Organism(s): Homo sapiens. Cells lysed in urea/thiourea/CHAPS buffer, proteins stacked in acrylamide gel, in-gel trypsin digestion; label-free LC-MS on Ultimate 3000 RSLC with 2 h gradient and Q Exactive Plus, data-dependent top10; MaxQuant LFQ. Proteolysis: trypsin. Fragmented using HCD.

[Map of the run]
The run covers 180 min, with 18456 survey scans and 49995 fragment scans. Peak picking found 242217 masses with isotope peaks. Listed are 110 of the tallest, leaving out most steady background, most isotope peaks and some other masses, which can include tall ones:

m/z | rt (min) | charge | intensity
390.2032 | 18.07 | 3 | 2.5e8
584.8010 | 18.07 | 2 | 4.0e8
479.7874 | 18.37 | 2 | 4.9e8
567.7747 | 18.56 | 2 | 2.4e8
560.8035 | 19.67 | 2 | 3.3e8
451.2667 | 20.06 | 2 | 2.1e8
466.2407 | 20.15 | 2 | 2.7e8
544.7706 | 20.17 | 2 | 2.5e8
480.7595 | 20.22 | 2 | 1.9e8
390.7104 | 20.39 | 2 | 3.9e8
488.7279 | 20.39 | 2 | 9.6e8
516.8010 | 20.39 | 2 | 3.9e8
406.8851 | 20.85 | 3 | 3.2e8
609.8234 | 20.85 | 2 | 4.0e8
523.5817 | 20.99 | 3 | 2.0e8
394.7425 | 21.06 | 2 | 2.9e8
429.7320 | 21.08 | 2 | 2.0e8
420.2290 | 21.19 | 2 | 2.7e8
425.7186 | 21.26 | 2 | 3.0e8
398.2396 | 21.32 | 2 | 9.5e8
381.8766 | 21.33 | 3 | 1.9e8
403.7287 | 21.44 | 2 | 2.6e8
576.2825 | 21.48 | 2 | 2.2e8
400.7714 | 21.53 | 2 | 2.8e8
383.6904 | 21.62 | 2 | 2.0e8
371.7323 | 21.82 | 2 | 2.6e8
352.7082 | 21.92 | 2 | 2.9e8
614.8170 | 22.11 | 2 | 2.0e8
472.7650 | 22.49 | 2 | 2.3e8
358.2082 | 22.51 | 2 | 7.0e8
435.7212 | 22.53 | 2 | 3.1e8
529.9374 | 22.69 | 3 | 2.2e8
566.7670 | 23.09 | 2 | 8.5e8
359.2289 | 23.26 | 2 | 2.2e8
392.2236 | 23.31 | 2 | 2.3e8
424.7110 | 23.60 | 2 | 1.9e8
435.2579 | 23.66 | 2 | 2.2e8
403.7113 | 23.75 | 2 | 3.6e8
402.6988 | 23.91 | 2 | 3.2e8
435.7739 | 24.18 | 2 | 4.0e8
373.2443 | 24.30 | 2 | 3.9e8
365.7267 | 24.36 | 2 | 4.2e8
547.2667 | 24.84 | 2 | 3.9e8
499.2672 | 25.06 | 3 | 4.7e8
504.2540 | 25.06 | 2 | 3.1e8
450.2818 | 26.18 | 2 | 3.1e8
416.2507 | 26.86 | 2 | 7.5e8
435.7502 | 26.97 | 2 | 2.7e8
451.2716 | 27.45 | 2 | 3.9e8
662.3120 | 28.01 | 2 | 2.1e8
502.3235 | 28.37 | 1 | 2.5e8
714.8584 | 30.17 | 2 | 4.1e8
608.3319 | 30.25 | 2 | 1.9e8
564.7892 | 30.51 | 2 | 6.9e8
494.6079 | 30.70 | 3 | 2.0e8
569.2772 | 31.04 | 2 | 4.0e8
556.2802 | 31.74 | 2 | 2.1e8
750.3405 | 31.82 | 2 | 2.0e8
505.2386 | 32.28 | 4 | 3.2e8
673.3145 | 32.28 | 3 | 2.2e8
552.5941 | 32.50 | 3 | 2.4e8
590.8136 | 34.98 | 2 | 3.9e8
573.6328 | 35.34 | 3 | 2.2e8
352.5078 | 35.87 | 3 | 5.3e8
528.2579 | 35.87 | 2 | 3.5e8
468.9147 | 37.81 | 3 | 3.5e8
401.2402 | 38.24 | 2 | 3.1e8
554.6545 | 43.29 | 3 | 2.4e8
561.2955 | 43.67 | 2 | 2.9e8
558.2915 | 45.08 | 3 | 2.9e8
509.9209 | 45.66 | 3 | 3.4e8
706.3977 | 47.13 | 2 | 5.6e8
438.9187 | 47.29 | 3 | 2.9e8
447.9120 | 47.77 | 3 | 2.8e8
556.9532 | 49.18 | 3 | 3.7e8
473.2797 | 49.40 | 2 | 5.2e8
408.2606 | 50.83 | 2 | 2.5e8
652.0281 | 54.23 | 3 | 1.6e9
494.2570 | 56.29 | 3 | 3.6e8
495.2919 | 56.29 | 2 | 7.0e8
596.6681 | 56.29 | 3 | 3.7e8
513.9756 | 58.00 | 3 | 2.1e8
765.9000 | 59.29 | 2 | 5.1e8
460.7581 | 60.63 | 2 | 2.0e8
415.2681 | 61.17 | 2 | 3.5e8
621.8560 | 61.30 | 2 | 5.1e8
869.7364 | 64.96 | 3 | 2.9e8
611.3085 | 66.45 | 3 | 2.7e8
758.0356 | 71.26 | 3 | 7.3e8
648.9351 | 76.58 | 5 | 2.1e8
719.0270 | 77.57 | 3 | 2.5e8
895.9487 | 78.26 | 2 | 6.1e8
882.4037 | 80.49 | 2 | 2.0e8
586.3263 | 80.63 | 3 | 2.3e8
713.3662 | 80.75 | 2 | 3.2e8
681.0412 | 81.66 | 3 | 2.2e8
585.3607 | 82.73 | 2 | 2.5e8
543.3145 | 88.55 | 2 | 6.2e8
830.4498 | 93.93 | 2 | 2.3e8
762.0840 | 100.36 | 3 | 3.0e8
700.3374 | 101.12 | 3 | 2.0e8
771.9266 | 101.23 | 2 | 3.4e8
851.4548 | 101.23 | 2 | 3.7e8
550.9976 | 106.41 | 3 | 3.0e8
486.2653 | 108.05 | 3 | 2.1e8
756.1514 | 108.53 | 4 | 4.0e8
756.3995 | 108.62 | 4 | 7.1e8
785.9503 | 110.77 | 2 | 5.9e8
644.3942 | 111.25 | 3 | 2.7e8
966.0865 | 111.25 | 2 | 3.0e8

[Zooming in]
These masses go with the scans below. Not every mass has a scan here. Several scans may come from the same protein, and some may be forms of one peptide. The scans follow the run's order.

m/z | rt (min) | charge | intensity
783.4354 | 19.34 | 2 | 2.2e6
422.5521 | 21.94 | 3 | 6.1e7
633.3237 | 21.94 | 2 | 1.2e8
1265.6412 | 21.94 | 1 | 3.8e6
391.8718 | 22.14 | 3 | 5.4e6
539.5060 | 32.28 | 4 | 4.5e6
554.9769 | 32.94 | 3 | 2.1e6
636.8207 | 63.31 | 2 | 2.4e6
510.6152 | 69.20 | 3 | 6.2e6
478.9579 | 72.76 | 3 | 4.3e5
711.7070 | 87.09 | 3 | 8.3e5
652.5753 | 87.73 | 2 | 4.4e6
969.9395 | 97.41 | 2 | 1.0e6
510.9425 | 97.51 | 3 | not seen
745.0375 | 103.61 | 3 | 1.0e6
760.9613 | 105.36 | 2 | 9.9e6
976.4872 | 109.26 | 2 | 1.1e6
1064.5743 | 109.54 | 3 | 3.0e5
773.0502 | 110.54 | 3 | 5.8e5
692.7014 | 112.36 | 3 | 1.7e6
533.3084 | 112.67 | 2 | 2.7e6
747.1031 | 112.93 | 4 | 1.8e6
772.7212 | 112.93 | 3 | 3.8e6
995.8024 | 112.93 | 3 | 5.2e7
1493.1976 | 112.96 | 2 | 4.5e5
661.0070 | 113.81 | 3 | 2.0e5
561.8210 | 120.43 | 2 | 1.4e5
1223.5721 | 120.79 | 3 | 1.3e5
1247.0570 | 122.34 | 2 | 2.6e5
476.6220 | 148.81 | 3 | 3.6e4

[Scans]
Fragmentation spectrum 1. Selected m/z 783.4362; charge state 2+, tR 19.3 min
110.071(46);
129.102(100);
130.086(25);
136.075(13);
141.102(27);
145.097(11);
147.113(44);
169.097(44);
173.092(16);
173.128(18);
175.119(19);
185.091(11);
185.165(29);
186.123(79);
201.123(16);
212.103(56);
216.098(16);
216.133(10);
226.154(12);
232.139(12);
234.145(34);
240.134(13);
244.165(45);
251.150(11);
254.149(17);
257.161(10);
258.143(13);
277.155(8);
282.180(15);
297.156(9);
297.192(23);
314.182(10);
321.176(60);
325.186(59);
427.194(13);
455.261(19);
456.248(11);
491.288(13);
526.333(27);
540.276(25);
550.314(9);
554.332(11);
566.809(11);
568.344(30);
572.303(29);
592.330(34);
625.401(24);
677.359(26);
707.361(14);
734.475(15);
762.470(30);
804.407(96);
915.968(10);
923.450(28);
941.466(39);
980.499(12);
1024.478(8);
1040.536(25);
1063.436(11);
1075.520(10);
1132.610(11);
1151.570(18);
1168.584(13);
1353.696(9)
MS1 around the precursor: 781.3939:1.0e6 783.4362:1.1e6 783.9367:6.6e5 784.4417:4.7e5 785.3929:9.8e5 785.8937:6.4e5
Fragment matches: 147.113 (y1); 234.145 (y2); 321.176 (y3); 491.288 (y5); 592.330 (y6); 707.361 (y7); 804.407 (y8); 941.466 (y9); 1040.536 (y10); 1168.584 (y11); 1353.696 (y12); 677.359 (y12 2+); 526.333 (b4); 625.401 (b5); 762.470 (b6); 1132.610 (b10); 566.809 (b10 2+); 129.102 (y1-H2O); 130.086 (y1-NH3); 216.133 (y2-H2O); 923.450 (y9-H2O); 1151.570 (y11-NH3); 185.165 (a2); 173.128 (internal IS-CO); 201.123 (internal IS); 240.134 (internal GIS-H2O); 258.143 (internal GIS); 314.182 (internal K[+57.0215]Q); 110.071 (Imm-H)
Interpretation: VLK[+57.0215]QVHPDTGISSK
ID confidence: medium, 80%
Other possibilities: [+57.0215]-VLKQVHPDTGISSK - very low, 5%
Too few site-determining ions to place the modification firmly.
Protein: Histone H2B type 1-D (H2BC5, P58876) (or a close relative)

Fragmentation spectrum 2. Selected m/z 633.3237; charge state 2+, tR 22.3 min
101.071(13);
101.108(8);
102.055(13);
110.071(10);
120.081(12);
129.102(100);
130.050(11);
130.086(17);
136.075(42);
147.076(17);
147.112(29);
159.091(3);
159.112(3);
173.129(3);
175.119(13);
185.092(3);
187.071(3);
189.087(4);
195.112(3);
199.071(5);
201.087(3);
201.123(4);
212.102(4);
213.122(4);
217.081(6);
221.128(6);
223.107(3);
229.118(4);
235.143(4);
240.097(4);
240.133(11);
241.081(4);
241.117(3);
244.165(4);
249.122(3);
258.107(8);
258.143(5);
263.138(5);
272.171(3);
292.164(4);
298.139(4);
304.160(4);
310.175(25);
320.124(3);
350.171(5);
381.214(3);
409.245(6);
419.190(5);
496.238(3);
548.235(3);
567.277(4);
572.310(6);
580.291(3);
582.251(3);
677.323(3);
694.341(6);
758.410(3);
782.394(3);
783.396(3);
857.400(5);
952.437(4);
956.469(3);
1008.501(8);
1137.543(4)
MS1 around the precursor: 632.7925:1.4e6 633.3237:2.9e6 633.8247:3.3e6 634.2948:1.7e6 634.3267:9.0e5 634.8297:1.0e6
Fragment matches: 147.112 (y1); 310.175 (y2); 409.245 (y3); 572.310 (y4); 758.410 (y6); 1008.501 (y8); 1137.543 (y9); 258.143 (b2); 298.139 (b5 2+); 694.341 (b6); 857.400 (b7); 956.469 (b8); 129.102 (y1-H2O); 130.086 (y1-NH3); 292.164 (y2-H2O); 496.238 (y8-NH3 2+); 240.133 (b2-H2O); 241.117 (b2-NH3); 101.108 (a1); 350.171 (internal YSV); 102.055 (Imm-E); 136.075 (Imm-Y)
Interpretation: KESYSVYVYK
ID confidence: high, 99%
Other possibilities: none found
Protein: Histone H2B type 1-D (H2BC5, P58876) (or a close relative)

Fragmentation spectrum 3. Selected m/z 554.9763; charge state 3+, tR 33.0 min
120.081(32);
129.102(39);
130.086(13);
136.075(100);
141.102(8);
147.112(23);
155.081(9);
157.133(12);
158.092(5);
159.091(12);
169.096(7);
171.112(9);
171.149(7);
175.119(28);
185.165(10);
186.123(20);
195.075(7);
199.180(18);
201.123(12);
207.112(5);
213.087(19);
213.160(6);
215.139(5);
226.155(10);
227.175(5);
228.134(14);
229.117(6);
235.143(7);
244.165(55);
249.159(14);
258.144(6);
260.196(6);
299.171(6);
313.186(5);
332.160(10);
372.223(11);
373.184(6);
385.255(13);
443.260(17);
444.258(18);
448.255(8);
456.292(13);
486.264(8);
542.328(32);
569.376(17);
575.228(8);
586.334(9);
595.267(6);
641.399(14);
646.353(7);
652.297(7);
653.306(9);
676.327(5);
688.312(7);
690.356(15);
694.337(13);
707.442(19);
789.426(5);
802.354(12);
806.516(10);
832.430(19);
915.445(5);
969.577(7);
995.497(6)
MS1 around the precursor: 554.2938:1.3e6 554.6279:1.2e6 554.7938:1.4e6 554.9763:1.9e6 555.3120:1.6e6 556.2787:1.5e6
Relative to scan 2, the neutral mass is about 397.27 Da heavier. Recurring here: scan 2's b2, b6 and y1. Moved by the same mass: that scan's y2 to 707.442 (y5 here), y3 to 806.516 (y6 here), y4 to 969.577 (y7 here).
Fragment matches: 147.112 (y1); 260.196 (y2); 707.442 (y5); 806.516 (y6); 969.577 (y7); 258.144 (b2); 595.267 (b5); 694.337 (b6); 129.102 (y1-H2O); 130.086 (y1-NH3); 676.327 (b6-H2O); 448.255 (internal VYK[+57.0215]); 136.075 (Imm-Y)
Interpretation: KESYSVYVYK[+57.0215]VLK
ID confidence: medium, 70%
Other possibilities: none of these - very low, 30%
Protein: Histone H2B type 1-D (H2BC5, P58876) (or a close relative), if the peptide is right

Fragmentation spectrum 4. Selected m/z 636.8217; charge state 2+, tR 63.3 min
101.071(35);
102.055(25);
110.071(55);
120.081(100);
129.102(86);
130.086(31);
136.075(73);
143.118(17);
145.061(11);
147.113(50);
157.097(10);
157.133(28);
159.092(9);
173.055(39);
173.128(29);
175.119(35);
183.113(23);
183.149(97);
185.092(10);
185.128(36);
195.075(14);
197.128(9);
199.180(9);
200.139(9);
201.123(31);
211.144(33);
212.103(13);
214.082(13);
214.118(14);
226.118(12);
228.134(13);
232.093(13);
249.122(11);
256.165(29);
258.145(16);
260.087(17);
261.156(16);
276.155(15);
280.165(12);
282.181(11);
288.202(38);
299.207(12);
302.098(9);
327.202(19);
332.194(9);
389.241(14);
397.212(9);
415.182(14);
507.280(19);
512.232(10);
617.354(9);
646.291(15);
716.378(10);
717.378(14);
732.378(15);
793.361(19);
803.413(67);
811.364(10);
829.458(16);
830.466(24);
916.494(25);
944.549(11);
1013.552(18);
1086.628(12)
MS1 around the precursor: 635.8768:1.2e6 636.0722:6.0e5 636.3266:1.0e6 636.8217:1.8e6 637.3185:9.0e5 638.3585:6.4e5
Fragment matches: 147.113 (y1); 276.155 (y2); 389.241 (y3); 617.354 (y5); 732.378 (y6); 803.413 (y7); 916.494 (y8); 1013.552 (y9); 507.280 (y9 2+); 173.055 (b2); 260.087 (b3); 129.102 (y1-H2O); 130.086 (y1-NH3); 258.145 (y2-H2O); 145.061 (a2); 232.093 (a3); 282.181 (internal PIA); 302.098 (internal ADD); 415.182 (internal IADD); 512.232 (internal PIADD); 102.055 (Imm-E)
Interpretation: DGSPIADDLLEK
ID confidence: high, 99%
Other possibilities: none found
Protein: Neurolysin, mitochondrial (NLN, Q9BYT8)

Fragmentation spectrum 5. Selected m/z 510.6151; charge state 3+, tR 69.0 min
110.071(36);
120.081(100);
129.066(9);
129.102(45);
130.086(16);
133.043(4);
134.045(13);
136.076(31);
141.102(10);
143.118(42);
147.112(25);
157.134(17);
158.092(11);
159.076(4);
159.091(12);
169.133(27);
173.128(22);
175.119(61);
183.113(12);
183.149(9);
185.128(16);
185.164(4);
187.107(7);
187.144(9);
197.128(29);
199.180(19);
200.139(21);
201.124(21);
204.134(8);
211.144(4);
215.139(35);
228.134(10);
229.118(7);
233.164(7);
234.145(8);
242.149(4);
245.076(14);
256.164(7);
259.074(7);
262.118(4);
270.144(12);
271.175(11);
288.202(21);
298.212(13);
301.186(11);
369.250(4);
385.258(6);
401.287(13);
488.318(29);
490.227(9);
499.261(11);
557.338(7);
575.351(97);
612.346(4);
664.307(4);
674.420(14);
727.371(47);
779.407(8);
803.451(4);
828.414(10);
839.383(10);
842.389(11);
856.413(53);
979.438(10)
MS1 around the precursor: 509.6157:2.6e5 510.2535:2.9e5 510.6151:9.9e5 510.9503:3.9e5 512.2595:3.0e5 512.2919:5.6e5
Fragment matches: 175.119 (y1); 288.202 (y2); 401.287 (y3); 488.318 (y4); 575.351 (y5); 674.420 (y6); 228.134 (b2); 499.261 (b4); 612.346 (b5); 727.371 (b6); 856.413 (b7); 158.092 (y1-NH3); 271.175 (y2-NH3); 557.338 (y5-H2O); 839.383 (b7-NH3); 200.139 (a2); 828.414 (a7)
Interpretation: NLRDIDEVSSLLR
ID confidence: high, 99%
Other possibilities: none found
Protein: T-complex protein 1 subunit theta (CCT8, P50990)

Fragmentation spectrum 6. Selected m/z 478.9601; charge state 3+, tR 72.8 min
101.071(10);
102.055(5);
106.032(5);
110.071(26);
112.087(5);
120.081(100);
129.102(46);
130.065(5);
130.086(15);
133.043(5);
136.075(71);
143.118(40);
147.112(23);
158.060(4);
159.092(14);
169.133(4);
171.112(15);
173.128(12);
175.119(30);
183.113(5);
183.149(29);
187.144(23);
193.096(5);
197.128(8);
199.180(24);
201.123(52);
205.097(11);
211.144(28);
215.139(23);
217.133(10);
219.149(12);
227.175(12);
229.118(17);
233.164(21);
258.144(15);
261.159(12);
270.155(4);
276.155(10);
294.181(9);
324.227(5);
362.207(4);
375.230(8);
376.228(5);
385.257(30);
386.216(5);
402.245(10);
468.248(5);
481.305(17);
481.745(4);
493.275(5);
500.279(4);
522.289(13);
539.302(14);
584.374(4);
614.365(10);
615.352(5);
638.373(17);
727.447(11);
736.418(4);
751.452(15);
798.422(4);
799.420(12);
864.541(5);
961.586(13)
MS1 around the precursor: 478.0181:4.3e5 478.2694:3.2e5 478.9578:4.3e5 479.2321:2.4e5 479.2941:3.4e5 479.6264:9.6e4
Fragment matches: 175.119 (y1); 402.245 (y3); 539.302 (y4); 270.155 (y4 2+); 638.373 (y5); 751.452 (y6); 376.228 (y6 2+); 864.541 (y7); 961.586 (y8); 481.305 (y8 2+); 171.112 (b2); 143.118 (a2); 324.227 (internal PLI); 101.071 (Imm-Q); 110.071 (Imm-H); 112.087 (Imm-R-NH3); 120.081 (Imm-F)
Interpretation: AVFGVPLIVHVQR
ID confidence: high, 99%
Other possibilities: none found
Protein: StAR-related lipid transfer protein 13 (STARD13, Q9Y3M8)

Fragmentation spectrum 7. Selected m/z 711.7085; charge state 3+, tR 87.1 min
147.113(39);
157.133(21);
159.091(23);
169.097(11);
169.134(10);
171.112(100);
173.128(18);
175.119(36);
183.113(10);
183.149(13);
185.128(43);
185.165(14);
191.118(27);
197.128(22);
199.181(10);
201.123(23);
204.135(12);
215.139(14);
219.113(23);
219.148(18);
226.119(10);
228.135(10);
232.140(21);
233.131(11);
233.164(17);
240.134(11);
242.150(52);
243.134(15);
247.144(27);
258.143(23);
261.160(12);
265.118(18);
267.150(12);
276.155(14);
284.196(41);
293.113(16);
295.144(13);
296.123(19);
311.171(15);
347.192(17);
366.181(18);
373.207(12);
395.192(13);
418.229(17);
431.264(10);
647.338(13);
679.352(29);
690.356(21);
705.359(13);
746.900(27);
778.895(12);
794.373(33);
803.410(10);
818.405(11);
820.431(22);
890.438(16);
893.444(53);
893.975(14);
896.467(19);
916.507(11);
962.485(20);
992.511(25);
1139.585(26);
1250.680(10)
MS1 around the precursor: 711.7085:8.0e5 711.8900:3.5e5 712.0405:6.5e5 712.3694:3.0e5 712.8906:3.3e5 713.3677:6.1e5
Fragment matches: 147.113 (y1); 276.155 (y2); 347.192 (y3); 418.229 (y4); 171.112 (b2); 242.150 (b3); 258.143 (y2-H2O); 366.181 (internal AFF)
Interpretation: AVAFFLESIAM[+57.0215]HDIIAAEK
ID confidence: very low, 25%
Other possibilities: AVAFFLE[+57.0215]SIAMHDIIAAEK - very low, 5%; none of these - medium, 70%
Too few site-determining ions to place the modification firmly.
Protein: DNA-dependent protein kinase catalytic subunit (PRKDC, P78527), if the peptide is right

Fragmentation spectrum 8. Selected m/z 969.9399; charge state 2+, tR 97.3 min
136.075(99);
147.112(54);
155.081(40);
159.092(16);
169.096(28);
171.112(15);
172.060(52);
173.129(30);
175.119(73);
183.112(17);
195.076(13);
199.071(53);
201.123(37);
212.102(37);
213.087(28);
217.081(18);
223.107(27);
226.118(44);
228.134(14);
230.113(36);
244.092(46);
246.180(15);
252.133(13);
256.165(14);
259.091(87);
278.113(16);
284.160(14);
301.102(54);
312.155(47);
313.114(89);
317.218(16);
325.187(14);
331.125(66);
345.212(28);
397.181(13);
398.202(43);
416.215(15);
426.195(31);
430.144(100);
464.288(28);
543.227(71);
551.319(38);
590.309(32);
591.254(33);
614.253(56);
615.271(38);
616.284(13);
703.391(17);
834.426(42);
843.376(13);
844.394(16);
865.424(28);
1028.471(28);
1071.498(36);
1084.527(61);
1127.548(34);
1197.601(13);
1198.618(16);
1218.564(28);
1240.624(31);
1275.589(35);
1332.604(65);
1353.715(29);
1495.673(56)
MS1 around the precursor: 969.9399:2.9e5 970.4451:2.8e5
Fragment matches: 147.112 (y1); 246.180 (y2); 317.218 (y3); 464.288 (y4); 551.319 (y5); 1071.498 (y9); 1218.564 (y10); 1275.589 (y11); 1332.604 (y12); 1495.673 (y13); 244.092 (b3); 331.125 (b4); 313.114 (b4-H2O); 426.195 (b5-H2O); 278.113 (internal YGG); 136.075 (Imm-Y)
Interpretation: GGESIYGGFFEDESFAVK
ID confidence: high, 99%
Other possibilities: none found
Protein: Peptidyl-prolyl cis-trans isomerase G (PPIG, Q13427)

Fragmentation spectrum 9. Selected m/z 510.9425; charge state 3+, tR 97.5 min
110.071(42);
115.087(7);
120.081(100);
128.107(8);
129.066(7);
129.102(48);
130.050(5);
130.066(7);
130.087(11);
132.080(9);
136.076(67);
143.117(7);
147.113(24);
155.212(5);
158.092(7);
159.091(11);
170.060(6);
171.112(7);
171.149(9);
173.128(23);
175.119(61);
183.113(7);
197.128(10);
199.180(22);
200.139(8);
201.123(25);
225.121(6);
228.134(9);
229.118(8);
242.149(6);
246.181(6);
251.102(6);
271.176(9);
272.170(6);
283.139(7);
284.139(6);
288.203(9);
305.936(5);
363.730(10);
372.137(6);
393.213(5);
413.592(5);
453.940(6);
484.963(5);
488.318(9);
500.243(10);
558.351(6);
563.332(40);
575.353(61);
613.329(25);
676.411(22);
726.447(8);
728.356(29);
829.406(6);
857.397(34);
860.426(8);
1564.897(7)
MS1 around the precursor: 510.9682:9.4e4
Compared with scan 5, this peptide measures about 0.98 Da heavier. The peaks in common include that scan's y1, y2, y4 and y5. Shifted by that mass: that scan's b2 to 229.118, b4 to 500.243, b5 to 613.329, b6 to 728.356, b7 to 857.397.
Fragment matches: 175.119 (y1); 288.203 (y2); 488.318 (y4); 575.353 (y5); 229.118 (b2); 500.243 (b4); 613.329 (b5); 728.356 (b6); 857.397 (b7); 158.092 (y1-NH3); 271.176 (y2-NH3); 201.123 (a2); 829.406 (a7)
Interpretation: N[+0.9840]LRDIDEVSSLLR
ID confidence: fairly high, 95%
Other possibilities: none found
Protein: T-complex protein 1 subunit theta (CCT8, P50990)

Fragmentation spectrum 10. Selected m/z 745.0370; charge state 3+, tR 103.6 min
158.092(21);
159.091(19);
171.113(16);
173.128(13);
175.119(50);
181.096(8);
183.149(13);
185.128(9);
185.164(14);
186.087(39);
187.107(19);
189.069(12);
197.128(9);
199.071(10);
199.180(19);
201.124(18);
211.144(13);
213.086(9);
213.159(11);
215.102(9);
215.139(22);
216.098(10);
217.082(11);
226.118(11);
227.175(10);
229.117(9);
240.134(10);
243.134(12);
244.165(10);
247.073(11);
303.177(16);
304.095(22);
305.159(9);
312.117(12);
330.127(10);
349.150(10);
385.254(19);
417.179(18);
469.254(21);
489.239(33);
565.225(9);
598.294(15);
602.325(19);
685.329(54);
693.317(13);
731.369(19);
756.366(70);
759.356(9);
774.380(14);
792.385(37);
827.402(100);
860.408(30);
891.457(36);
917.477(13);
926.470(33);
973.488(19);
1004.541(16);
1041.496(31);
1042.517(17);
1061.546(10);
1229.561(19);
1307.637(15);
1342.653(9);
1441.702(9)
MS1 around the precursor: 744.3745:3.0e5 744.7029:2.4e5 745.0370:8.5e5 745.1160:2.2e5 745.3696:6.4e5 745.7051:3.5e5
Fragment matches: 175.119 (y1); 469.254 (y3); 598.294 (y4); 685.329 (y5); 756.366 (y6); 827.402 (y7); 926.470 (y8); 1041.496 (y9); 1229.561 (y11); 1342.653 (y12); 1441.702 (y13); 186.087 (b2); 349.150 (b3); 565.225 (b5); 693.317 (b6); 792.385 (b7); 891.457 (b8); 1004.541 (b9); 1307.637 (b12); 305.159 (y2-NH3); 774.380 (b7-H2O); 158.092 (a2); 171.113 (internal IG); 185.164 (internal VI-CO); 187.107 (internal DV-CO); 189.069 (internal GM); 199.071 (internal TD-H2O); 213.159 (internal VI); 215.102 (internal DV); 217.082 (internal TD); 247.073 (internal MD); 304.095 (internal GMD); 417.179 (internal IGMD)
Interpretation: [+57.0215]-AGYTDKVVIGMDVAASEFFR
ID confidence: medium, 75%
Other possibilities: none of these - very low, 25%
Protein: Alpha-enolase (ENO1, P06733), if the peptide is right

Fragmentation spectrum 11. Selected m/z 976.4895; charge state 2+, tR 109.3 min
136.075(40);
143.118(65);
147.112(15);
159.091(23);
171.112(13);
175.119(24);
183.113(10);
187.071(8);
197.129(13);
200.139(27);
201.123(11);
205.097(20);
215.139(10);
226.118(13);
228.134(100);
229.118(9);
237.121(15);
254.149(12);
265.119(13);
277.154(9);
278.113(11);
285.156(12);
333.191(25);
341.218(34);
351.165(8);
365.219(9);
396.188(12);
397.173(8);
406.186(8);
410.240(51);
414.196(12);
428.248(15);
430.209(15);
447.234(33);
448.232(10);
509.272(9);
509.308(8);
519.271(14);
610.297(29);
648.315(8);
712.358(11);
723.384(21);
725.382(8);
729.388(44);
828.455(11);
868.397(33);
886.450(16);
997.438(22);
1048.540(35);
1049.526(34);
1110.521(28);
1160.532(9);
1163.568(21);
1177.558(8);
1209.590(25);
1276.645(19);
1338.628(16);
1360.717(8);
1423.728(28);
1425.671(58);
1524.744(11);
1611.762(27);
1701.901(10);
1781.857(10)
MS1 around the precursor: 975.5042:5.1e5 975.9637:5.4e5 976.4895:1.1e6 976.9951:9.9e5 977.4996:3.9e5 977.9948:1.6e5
Fragment matches: 175.119 (y1); 406.186 (y3); 519.271 (y4); 648.315 (y5); 868.397 (y7); 997.438 (y8); 1110.521 (y9); 1209.590 (y10); 1338.628 (y11); 1425.671 (y12); 1524.744 (y13); 1611.762 (y14); 1781.857 (y16); 171.112 (b1); 228.134 (b2); 341.218 (b3); 428.248 (b4); 410.240 (b4-H2O); 509.308 (b5-H2O); 725.382 (b7-H2O); 143.118 (a1); 200.139 (a2); 183.113 (internal LS-H2O); 187.071 (internal EG); 201.123 (internal LS); 229.118 (internal EV); 136.075 (Imm-Y)
Interpretation: [+57.0215]-IGLSVSEVIEGYEIAC[+57.0215]R
ID confidence: fairly high, 90%
Other possibilities: none found
Protein: T-complex protein 1 subunit theta (CCT8, P50990)

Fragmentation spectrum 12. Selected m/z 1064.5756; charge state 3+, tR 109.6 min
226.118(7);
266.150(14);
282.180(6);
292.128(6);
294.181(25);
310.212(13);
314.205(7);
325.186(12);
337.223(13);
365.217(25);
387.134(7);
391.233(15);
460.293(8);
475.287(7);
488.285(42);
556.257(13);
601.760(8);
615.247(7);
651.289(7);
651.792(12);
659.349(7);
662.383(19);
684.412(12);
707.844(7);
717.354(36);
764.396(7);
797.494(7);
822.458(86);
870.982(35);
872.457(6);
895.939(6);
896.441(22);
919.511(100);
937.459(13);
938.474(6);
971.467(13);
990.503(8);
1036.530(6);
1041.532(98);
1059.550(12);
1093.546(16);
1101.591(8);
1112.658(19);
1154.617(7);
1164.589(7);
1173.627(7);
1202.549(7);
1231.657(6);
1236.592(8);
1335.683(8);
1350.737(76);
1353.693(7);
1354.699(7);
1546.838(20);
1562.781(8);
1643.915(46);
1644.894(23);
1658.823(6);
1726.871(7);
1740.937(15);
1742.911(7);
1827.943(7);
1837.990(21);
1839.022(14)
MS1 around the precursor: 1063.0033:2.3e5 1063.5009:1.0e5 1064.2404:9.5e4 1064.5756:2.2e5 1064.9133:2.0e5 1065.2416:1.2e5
Fragment matches: 717.354 (y6); 1041.532 (y10); 1154.617 (y11); 1350.737 (y13); 1546.838 (y15); 1643.915 (y16); 822.458 (y16 2+); 1740.937 (y17); 870.982 (y17 2+); 1837.990 (y18); 919.511 (y18 2+); 1353.693 (b14); 971.467 (b10-H2O); 1236.592 (b13-H2O); 1335.683 (b14-H2O); 226.118 (internal PGA); 266.150 (internal PPA); 294.181 (internal VPP); 310.212 (internal PVL); 325.186 (internal PGAV); 365.217 (internal PPAV); 391.233 (internal VPPP); 488.285 (internal PPPPV); 1354.699 (b14 isotope)
Interpretation: VSTETSSPLSPPAVPPPPVPVLPGAVPSQTER via the M+1 peak
ID confidence: fairly high, 90%
Other possibilities: none found
Protein: Ras and Rab interactor 1 (RIN1, Q13671)

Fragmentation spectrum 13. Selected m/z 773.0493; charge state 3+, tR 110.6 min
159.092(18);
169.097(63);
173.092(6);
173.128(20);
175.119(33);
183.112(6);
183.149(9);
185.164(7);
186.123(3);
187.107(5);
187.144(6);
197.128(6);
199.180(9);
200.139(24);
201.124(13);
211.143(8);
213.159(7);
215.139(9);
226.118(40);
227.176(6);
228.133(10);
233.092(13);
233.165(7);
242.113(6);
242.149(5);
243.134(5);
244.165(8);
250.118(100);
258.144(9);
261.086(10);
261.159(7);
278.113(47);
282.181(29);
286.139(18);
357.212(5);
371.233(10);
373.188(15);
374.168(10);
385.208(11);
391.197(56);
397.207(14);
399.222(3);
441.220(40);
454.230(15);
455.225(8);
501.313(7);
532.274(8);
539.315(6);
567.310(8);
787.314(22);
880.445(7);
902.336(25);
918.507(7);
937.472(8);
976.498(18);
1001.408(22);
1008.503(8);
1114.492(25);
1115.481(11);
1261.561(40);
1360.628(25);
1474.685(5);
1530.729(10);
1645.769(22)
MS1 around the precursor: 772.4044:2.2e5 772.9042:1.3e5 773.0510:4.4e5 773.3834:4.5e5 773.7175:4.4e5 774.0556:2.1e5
Fragment matches: 175.119 (y1); 441.220 (y3); 787.314 (y6); 902.336 (y7); 1001.408 (y8); 1114.492 (y9); 1261.561 (y10); 1360.628 (y11); 1530.729 (y13); 1645.769 (y14); 278.113 (b2); 391.197 (b3); 261.086 (b2-NH3); 373.188 (b3-H2O); 374.168 (b3-NH3); 250.118 (a2); 169.097 (internal PA); 183.149 (internal LP-CO); 185.164 (internal IV-CO); 211.143 (internal LP); 213.159 (internal IV); 233.165 (internal FL-CO); 261.159 (internal FL); 282.181 (internal LPA); 286.139 (internal IN[+0.9840]G); 385.208 (internal N[+0.9840]GIV); 397.207 (internal PAIN[+0.9840]); 399.222 (internal IN[+0.9840]GI); 454.230 (internal PAIN[+0.9840]G); 567.310 (internal PAIN[+0.9840]GI)
Interpretation: NYLPAIN[+0.9840]GIVFLVDC[+57.0215]ADHER
ID confidence: fairly high, 95%
Other possibilities: none found
Protein: Small COPII coat GTPase SAR1B (SAR1B, Q9Y6B6)

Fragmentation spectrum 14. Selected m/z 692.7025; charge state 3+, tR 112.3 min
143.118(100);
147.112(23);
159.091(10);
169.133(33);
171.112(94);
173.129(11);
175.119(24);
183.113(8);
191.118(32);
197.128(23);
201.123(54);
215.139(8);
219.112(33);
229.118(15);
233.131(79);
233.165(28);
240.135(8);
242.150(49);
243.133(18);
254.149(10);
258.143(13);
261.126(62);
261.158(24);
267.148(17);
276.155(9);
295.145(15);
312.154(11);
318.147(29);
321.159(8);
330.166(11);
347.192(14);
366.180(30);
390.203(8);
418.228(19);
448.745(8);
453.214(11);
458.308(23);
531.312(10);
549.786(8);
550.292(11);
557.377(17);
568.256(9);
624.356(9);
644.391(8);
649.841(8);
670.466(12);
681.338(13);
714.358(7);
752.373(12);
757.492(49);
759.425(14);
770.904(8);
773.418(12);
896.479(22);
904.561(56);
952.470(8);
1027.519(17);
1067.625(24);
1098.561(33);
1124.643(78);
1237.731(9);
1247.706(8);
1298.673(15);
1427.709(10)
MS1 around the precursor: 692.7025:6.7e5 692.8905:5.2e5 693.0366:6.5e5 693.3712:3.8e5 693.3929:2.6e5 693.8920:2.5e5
Fragment matches: 147.112 (y1); 276.155 (y2); 347.192 (y3); 418.228 (y4); 531.312 (y5); 644.391 (y6); 759.425 (y7); 896.479 (y8); 448.745 (y8 2+); 1027.519 (y9); 1098.561 (y10); 549.786 (y10 2+); 1298.673 (y12); 649.841 (y12 2+); 1427.709 (y13); 714.358 (y13 2+); 770.904 (y14 2+); 171.112 (b2); 242.150 (b3); 258.143 (y2-H2O); 330.166 (y3-NH3); 143.118 (a2); 366.180 (internal AFF); 390.203 (internal FLE); 550.292 (y10 2+ isotope)
Interpretation: AVAFFLESIAMHDIIAAEK
ID confidence: high, 99%
Other possibilities: none found
Protein: DNA-dependent protein kinase catalytic subunit (PRKDC, P78527)

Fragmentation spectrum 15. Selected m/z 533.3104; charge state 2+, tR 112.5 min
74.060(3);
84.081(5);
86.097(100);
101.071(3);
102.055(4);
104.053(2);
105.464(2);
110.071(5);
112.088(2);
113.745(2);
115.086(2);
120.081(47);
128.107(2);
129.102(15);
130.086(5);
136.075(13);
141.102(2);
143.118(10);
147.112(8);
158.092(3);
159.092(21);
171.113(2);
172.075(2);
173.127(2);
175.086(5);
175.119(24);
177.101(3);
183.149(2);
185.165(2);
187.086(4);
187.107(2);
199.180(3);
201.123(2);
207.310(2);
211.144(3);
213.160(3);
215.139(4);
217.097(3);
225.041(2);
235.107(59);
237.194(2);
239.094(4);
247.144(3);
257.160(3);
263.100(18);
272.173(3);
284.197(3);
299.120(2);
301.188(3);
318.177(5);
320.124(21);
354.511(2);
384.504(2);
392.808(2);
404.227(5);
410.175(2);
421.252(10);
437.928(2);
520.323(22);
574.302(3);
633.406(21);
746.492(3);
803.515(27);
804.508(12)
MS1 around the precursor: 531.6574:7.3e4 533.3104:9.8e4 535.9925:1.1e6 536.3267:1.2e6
Fragment matches: 175.119 (y1); 421.252 (y3); 520.323 (y4); 633.406 (y5); 746.492 (y6); 803.515 (y7); 263.100 (b2); 320.124 (b3); 158.092 (y1-NH3); 257.160 (y2-NH3); 404.227 (y3-NH3); 235.107 (a2); 143.118 (internal GL-CO); 171.113 (internal GL); 185.165 (internal LV-CO); 213.160 (internal LV); 247.144 (internal VF); 284.197 (internal GLL); 86.097 (Imm-L/I); 112.088 (Imm-R-NH3); 120.081 (Imm-F)
Interpretation: DFGLLVFVR
ID confidence: high, 99%
Other possibilities: none found
Protein: DNA-dependent protein kinase catalytic subunit (PRKDC, P78527)

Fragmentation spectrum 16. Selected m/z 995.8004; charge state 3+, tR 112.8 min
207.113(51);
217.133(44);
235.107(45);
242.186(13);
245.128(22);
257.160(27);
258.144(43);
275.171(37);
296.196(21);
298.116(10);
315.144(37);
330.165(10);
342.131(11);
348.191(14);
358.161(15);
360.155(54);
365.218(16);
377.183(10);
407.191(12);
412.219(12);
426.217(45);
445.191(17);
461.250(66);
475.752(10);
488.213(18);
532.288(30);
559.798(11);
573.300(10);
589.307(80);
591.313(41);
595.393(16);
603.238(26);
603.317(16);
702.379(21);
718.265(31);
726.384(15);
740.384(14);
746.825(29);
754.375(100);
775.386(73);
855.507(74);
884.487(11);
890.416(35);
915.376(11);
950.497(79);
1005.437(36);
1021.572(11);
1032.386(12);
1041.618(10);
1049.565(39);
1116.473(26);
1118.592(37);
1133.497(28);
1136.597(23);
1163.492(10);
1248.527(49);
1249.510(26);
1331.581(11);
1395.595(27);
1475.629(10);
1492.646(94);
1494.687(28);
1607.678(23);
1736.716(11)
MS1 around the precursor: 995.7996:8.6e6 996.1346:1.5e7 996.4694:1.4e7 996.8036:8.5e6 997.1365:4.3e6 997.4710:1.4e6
Fragment matches: 275.171 (y2); 461.250 (y3); 532.288 (y4); 589.307 (y5); 775.386 (y6); 890.416 (y7); 1005.437 (y8); 1133.497 (y9); 1248.527 (y10); 1395.595 (y11); 1492.646 (y12); 746.825 (y12 2+); 1607.678 (y13); 1736.716 (y14); 235.107 (b2); 348.191 (b3); 591.313 (b5); 754.375 (b6); 426.217 (b7 2+); 950.497 (b8); 475.752 (b8 2+); 1049.565 (b9); 1136.597 (b10); 257.160 (y2-H2O); 258.144 (y2-NH3); 1116.473 (y9-NH3); 1475.629 (y12-NH3); 573.300 (b5-H2O); 1118.592 (b10-H2O); 559.798 (b10-H2O 2+); 207.113 (a2); 726.384 (a6); 1021.572 (a9); 217.133 (internal PF-CO); 242.186 (internal IK); 245.128 (internal PF); 296.196 (internal PVV); 315.144 (internal WQ); 330.165 (internal SIE); 342.131 (internal EDP); 358.161 (internal IED); 360.155 (internal DPF); 407.191 (internal KDY); 445.191 (internal SIED); 488.213 (internal PFDQ); 603.238 (internal PFDQD); 718.265 (internal PFDQDD)
Interpretation: SFIKDYPVVSIEDPFDQDDWGAWQK
ID confidence: high, 99%
Other possibilities: none found
Protein: Alpha-enolase (ENO1, P06733)

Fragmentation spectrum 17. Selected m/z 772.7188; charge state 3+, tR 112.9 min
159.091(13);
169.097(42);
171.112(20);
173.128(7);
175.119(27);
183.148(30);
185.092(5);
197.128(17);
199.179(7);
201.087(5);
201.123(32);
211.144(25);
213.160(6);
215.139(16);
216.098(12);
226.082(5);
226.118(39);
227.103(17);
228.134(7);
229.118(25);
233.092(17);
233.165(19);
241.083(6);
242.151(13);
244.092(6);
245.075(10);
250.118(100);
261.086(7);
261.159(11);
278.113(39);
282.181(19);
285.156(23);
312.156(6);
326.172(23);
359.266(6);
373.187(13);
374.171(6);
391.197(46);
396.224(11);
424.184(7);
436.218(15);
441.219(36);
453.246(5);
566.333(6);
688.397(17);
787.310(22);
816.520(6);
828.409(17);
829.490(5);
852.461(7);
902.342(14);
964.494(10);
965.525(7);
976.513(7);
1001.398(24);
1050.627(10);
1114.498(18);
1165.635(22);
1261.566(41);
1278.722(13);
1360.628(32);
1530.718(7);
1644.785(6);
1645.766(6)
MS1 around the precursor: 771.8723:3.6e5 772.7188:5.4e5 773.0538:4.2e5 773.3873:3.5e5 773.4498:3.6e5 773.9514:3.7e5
Against scan 13, this peptide measures about 0.99 Da lighter. The peaks in common include scan 13's y3, y6, y7, y8, y9, y10, y11 and y13. Shifted by that mass: that scan's y14 to 1644.785.
Fragment matches: 175.119 (y1); 441.219 (y3); 787.310 (y6); 902.342 (y7); 1001.398 (y8); 1114.498 (y9); 1261.566 (y10); 1360.628 (y11); 1530.718 (y13); 1644.785 (y14); 278.113 (b2); 391.197 (b3); 261.086 (b2-NH3); 373.187 (b3-H2O); 374.171 (b3-NH3); 250.118 (a2); 282.181 (internal LPA); 285.156 (internal ING); 396.224 (internal PAIN); 453.246 (internal PAING); 566.333 (internal PAINGI)
Interpretation: NYLPAINGIVFLVDC[+57.0215]ADHER
ID confidence: high, 99%
Other possibilities: none found
Protein: Small COPII coat GTPase SAR1B (SAR1B, Q9Y6B6)

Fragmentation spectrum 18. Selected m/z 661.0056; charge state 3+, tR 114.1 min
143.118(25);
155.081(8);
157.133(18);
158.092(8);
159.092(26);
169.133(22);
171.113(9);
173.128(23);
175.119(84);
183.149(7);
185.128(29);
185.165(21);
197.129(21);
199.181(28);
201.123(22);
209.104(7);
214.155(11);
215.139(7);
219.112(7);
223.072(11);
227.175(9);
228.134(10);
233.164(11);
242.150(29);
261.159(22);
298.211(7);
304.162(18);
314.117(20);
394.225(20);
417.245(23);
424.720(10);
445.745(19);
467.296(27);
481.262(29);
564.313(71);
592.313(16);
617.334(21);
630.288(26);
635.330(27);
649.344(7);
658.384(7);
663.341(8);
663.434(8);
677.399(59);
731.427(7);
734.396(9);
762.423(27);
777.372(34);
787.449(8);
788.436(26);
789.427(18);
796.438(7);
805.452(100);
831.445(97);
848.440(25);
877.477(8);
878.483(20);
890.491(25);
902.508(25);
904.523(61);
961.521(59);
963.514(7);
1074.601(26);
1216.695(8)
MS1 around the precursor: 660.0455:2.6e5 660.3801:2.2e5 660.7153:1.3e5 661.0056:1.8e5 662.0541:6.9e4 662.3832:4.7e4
Fragment matches: 175.119 (y1); 635.330 (y6); 734.396 (y7); 831.445 (y8); 171.113 (b1); 242.150 (b2); 630.288 (b5); 777.372 (b6); 158.092 (y1-NH3); 143.118 (a1); 214.155 (a2); 228.134 (internal VGA)
Interpretation: [+57.0215]-LAMQEFM[+15.9949]ILPVGAANFR
ID confidence: fairly high, 85%
Other possibilities: none of these - very low, 15%
Protein: Alpha-enolase (ENO1, P06733)

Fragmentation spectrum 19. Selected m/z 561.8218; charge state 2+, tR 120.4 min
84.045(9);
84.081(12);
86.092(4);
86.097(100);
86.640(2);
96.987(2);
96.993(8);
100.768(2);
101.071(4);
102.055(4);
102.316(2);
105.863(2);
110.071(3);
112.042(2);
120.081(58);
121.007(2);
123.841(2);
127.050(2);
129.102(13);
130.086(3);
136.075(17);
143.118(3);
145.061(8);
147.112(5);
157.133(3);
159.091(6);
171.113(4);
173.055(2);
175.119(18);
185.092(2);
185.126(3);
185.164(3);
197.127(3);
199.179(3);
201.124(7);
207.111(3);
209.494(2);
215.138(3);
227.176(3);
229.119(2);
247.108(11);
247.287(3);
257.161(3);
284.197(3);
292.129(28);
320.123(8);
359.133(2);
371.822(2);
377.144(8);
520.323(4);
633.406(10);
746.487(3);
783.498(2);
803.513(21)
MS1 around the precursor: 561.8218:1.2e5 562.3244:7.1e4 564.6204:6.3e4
Compared with scan 15, the neutral mass is about 57.02 Da heavier. Recurring here: scan 15's y1, y4, y5, y6 and y7. Moved by the same mass: scan 15's b2 to 320.123, b3 to 377.144.
Fragment matches: 175.119 (y1); 520.323 (y4); 633.406 (y5); 746.487 (y6); 803.513 (y7); 173.055 (b1); 320.123 (b2); 377.144 (b3); 257.161 (y2-NH3); 359.133 (b3-H2O); 145.061 (a1); 292.129 (a2); 143.118 (internal GL-CO); 171.113 (internal GL); 199.179 (internal LL-CO); 227.176 (internal LL); 284.197 (internal GLL); 86.097 (Imm-L/I); 120.081 (Imm-F)
Interpretation: [+57.0215]-DFGLLVFVR
ID confidence: fairly high, 85%
Other possibilities: none of these - very low, 15%
Protein: DNA-dependent protein kinase catalytic subunit (PRKDC, P78527)

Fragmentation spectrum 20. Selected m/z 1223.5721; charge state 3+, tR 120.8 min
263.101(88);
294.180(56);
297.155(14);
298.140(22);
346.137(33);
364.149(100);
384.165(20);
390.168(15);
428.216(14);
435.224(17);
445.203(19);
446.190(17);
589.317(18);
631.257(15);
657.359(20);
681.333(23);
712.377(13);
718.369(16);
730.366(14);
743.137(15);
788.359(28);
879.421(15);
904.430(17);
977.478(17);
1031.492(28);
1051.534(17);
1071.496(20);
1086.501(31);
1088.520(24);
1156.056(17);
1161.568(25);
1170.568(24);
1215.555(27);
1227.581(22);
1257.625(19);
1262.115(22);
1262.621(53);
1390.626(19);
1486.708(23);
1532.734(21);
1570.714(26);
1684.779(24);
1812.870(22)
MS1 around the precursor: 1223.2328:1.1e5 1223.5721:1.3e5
Fragment matches: 298.140 (y5 2+); 1262.115 (y27 2+); 1215.555 (b12); 1684.779 (b17); 1812.870 (b19); 1262.621 (y27 2+ isotope)
Interpretation: MGANSLERMGPAMGPALGAGIERMGLAM[+15.9949]GGGGGASFDR via the M+2 peak
ID confidence: very low, 30%
Other possibilities: MGANSLERMGPAMGPALGAGIERM[+15.9949]GLAMGGGGGASFDR via the M+2 peak - very low, 15%; MGANSLERMGPAM[+15.9949]GPALGAGIERMGLAMGGGGGASFDR via the M+2 peak - very low, 5%; none of these - low, 50%
Too few site-determining ions to place the modification firmly.
Protein: Heterogeneous nuclear ribonucleoprotein M (HNRNPM, P52272), if the peptide is right

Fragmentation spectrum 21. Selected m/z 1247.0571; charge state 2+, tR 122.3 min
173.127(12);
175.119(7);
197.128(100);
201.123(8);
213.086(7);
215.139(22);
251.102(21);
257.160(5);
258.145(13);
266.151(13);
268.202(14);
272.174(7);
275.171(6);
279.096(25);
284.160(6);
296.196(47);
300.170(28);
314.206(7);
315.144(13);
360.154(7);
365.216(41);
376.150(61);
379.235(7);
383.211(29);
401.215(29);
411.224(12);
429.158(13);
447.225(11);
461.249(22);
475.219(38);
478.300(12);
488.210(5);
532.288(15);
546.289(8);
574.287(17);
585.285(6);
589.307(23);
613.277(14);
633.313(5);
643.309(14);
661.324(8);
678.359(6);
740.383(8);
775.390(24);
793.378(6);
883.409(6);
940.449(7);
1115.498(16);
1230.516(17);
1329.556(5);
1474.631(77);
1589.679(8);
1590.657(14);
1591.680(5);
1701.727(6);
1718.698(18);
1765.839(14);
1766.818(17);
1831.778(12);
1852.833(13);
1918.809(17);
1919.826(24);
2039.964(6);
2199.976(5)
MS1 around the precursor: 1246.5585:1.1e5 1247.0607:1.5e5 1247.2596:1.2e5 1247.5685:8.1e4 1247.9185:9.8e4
Fragment matches: 275.171 (y2); 461.249 (y3); 532.288 (y4); 589.307 (y5); 775.390 (y6); 1590.657 (y13); 1919.826 (y16); 279.096 (b2); 376.150 (b3); 475.219 (b4); 574.287 (b5); 661.324 (b6); 1718.698 (b15); 257.160 (y2-H2O); 258.145 (y2-NH3); 643.309 (b6-H2O); 251.102 (a2); 447.225 (a4); 546.289 (a5); 296.196 (internal PVV); 315.144 (internal WGA); 360.154 (internal DPF)
Interpretation: DYPVVSIEDPFDQ[-17.0265]DDWGAWQK
ID confidence: very low, 30%
Other possibilities: none of these - medium, 70%
Protein: Alpha-enolase (ENO1, P06733), if the peptide is right

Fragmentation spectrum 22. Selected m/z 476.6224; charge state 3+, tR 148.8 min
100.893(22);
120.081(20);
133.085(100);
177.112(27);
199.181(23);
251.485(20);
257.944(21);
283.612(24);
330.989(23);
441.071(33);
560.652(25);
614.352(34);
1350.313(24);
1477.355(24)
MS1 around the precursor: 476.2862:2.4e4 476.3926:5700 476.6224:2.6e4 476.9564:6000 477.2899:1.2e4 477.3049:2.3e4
Fragment matches: 614.352 (b5)
Interpretation: IARC[+57.0215]LLAVRSLR
ID confidence: low, 50%
Other possibilities: none of these - low, 50%
Protein: Neurolysin, mitochondrial (NLN, Q9BYT8), if the peptide is right

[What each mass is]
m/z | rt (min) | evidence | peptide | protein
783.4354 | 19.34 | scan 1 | VLK[+57.0215]QVHPDTGISSK (site uncertain) | H2BC5 (or a close relative)
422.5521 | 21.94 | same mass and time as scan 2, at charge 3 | KESYSVYVYK | H2BC5 (or a close relative)
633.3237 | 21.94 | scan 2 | KESYSVYVYK | H2BC5 (or a close relative)
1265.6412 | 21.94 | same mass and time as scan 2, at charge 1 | KESYSVYVYK | H2BC5 (or a close relative)
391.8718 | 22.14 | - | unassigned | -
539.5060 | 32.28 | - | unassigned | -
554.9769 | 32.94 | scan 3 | KESYSVYVYK[+57.0215]VLK (uncertain) | H2BC5 (or a close relative), if the peptide is right
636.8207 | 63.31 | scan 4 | DGSPIADDLLEK | NLN
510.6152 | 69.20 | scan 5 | NLRDIDEVSSLLR | CCT8
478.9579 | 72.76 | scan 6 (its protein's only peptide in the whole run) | AVFGVPLIVHVQR | STARD13 (rests on one peptide)
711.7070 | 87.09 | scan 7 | AVAFFLESIAM[+57.0215]HDIIAAEK (only a guess) | PRKDC, if the peptide is right
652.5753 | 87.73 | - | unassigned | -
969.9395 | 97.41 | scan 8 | GGESIYGGFFEDESFAVK | PPIG
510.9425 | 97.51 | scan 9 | N[+0.9840]LRDIDEVSSLLR | CCT8
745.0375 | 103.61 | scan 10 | [+57.0215]-AGYTDKVVIGMDVAASEFFR (uncertain) | ENO1, if the peptide is right
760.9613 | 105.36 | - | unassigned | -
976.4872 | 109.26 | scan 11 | [+57.0215]-IGLSVSEVIEGYEIAC[+57.0215]R | CCT8
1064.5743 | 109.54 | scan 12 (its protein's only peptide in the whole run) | VSTETSSPLSPPAVPPPPVPVLPGAVPSQTER via the M+1 peak | RIN1 (rests on one peptide)
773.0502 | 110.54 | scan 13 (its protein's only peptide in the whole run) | NYLPAIN[+0.9840]GIVFLVDC[+57.0215]ADHER | SAR1B (rests on one peptide)
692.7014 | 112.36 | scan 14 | AVAFFLESIAMHDIIAAEK | PRKDC
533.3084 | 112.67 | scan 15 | DFGLLVFVR | PRKDC
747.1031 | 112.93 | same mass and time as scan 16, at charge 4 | SFIKDYPVVSIEDPFDQDDWGAWQK | ENO1
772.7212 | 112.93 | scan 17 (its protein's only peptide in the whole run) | NYLPAINGIVFLVDC[+57.0215]ADHER | SAR1B (rests on one peptide)
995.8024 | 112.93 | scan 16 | SFIKDYPVVSIEDPFDQDDWGAWQK | ENO1
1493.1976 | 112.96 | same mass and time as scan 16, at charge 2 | SFIKDYPVVSIEDPFDQDDWGAWQK | ENO1
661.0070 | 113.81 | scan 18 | [+57.0215]-LAMQEFM[+15.9949]ILPVGAANFR | ENO1
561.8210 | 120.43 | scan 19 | [+57.0215]-DFGLLVFVR | PRKDC
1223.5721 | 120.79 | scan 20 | MGANSLERMGPAMGPALGAGIERMGLAM[+15.9949]GGGGGASFDR via the M+2 peak (only a guess) | HNRNPM, if the peptide is right
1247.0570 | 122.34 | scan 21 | DYPVVSIEDPFDQ[-17.0265]DDWGAWQK (only a guess) | ENO1, if the peptide is right
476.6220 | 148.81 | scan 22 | IARC[+57.0215]LLAVRSLR (uncertain) | NLN, if the peptide is right

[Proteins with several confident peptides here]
- Scans 1 and 2: 2 peptides of Histone H2B type 1-D (H2BC5, P58876). These scans cover residues 35-58 of its 126 residues. Each could also come from a close relative. Scan 3 may belong here too.
- Scans 5, 9 and 11: 2 peptides of T-complex protein 1 subunit theta (CCT8, P50990). These scans cover residues 121-137 and 153-165 of its 548 residues.
- Scans 14, 15 and 19: 2 peptides of DNA-dependent protein kinase catalytic subunit (PRKDC, P78527). These scans cover residues 62-70 and 1293-1311 of its 4128 residues. Scan 7 may belong here too.
- Scans 16 and 18: 2 peptides of Alpha-enolase (ENO1, P06733). These scans cover residues 163-179 and 282-306 of its 434 residues. Scans 10 and 21 may belong here too.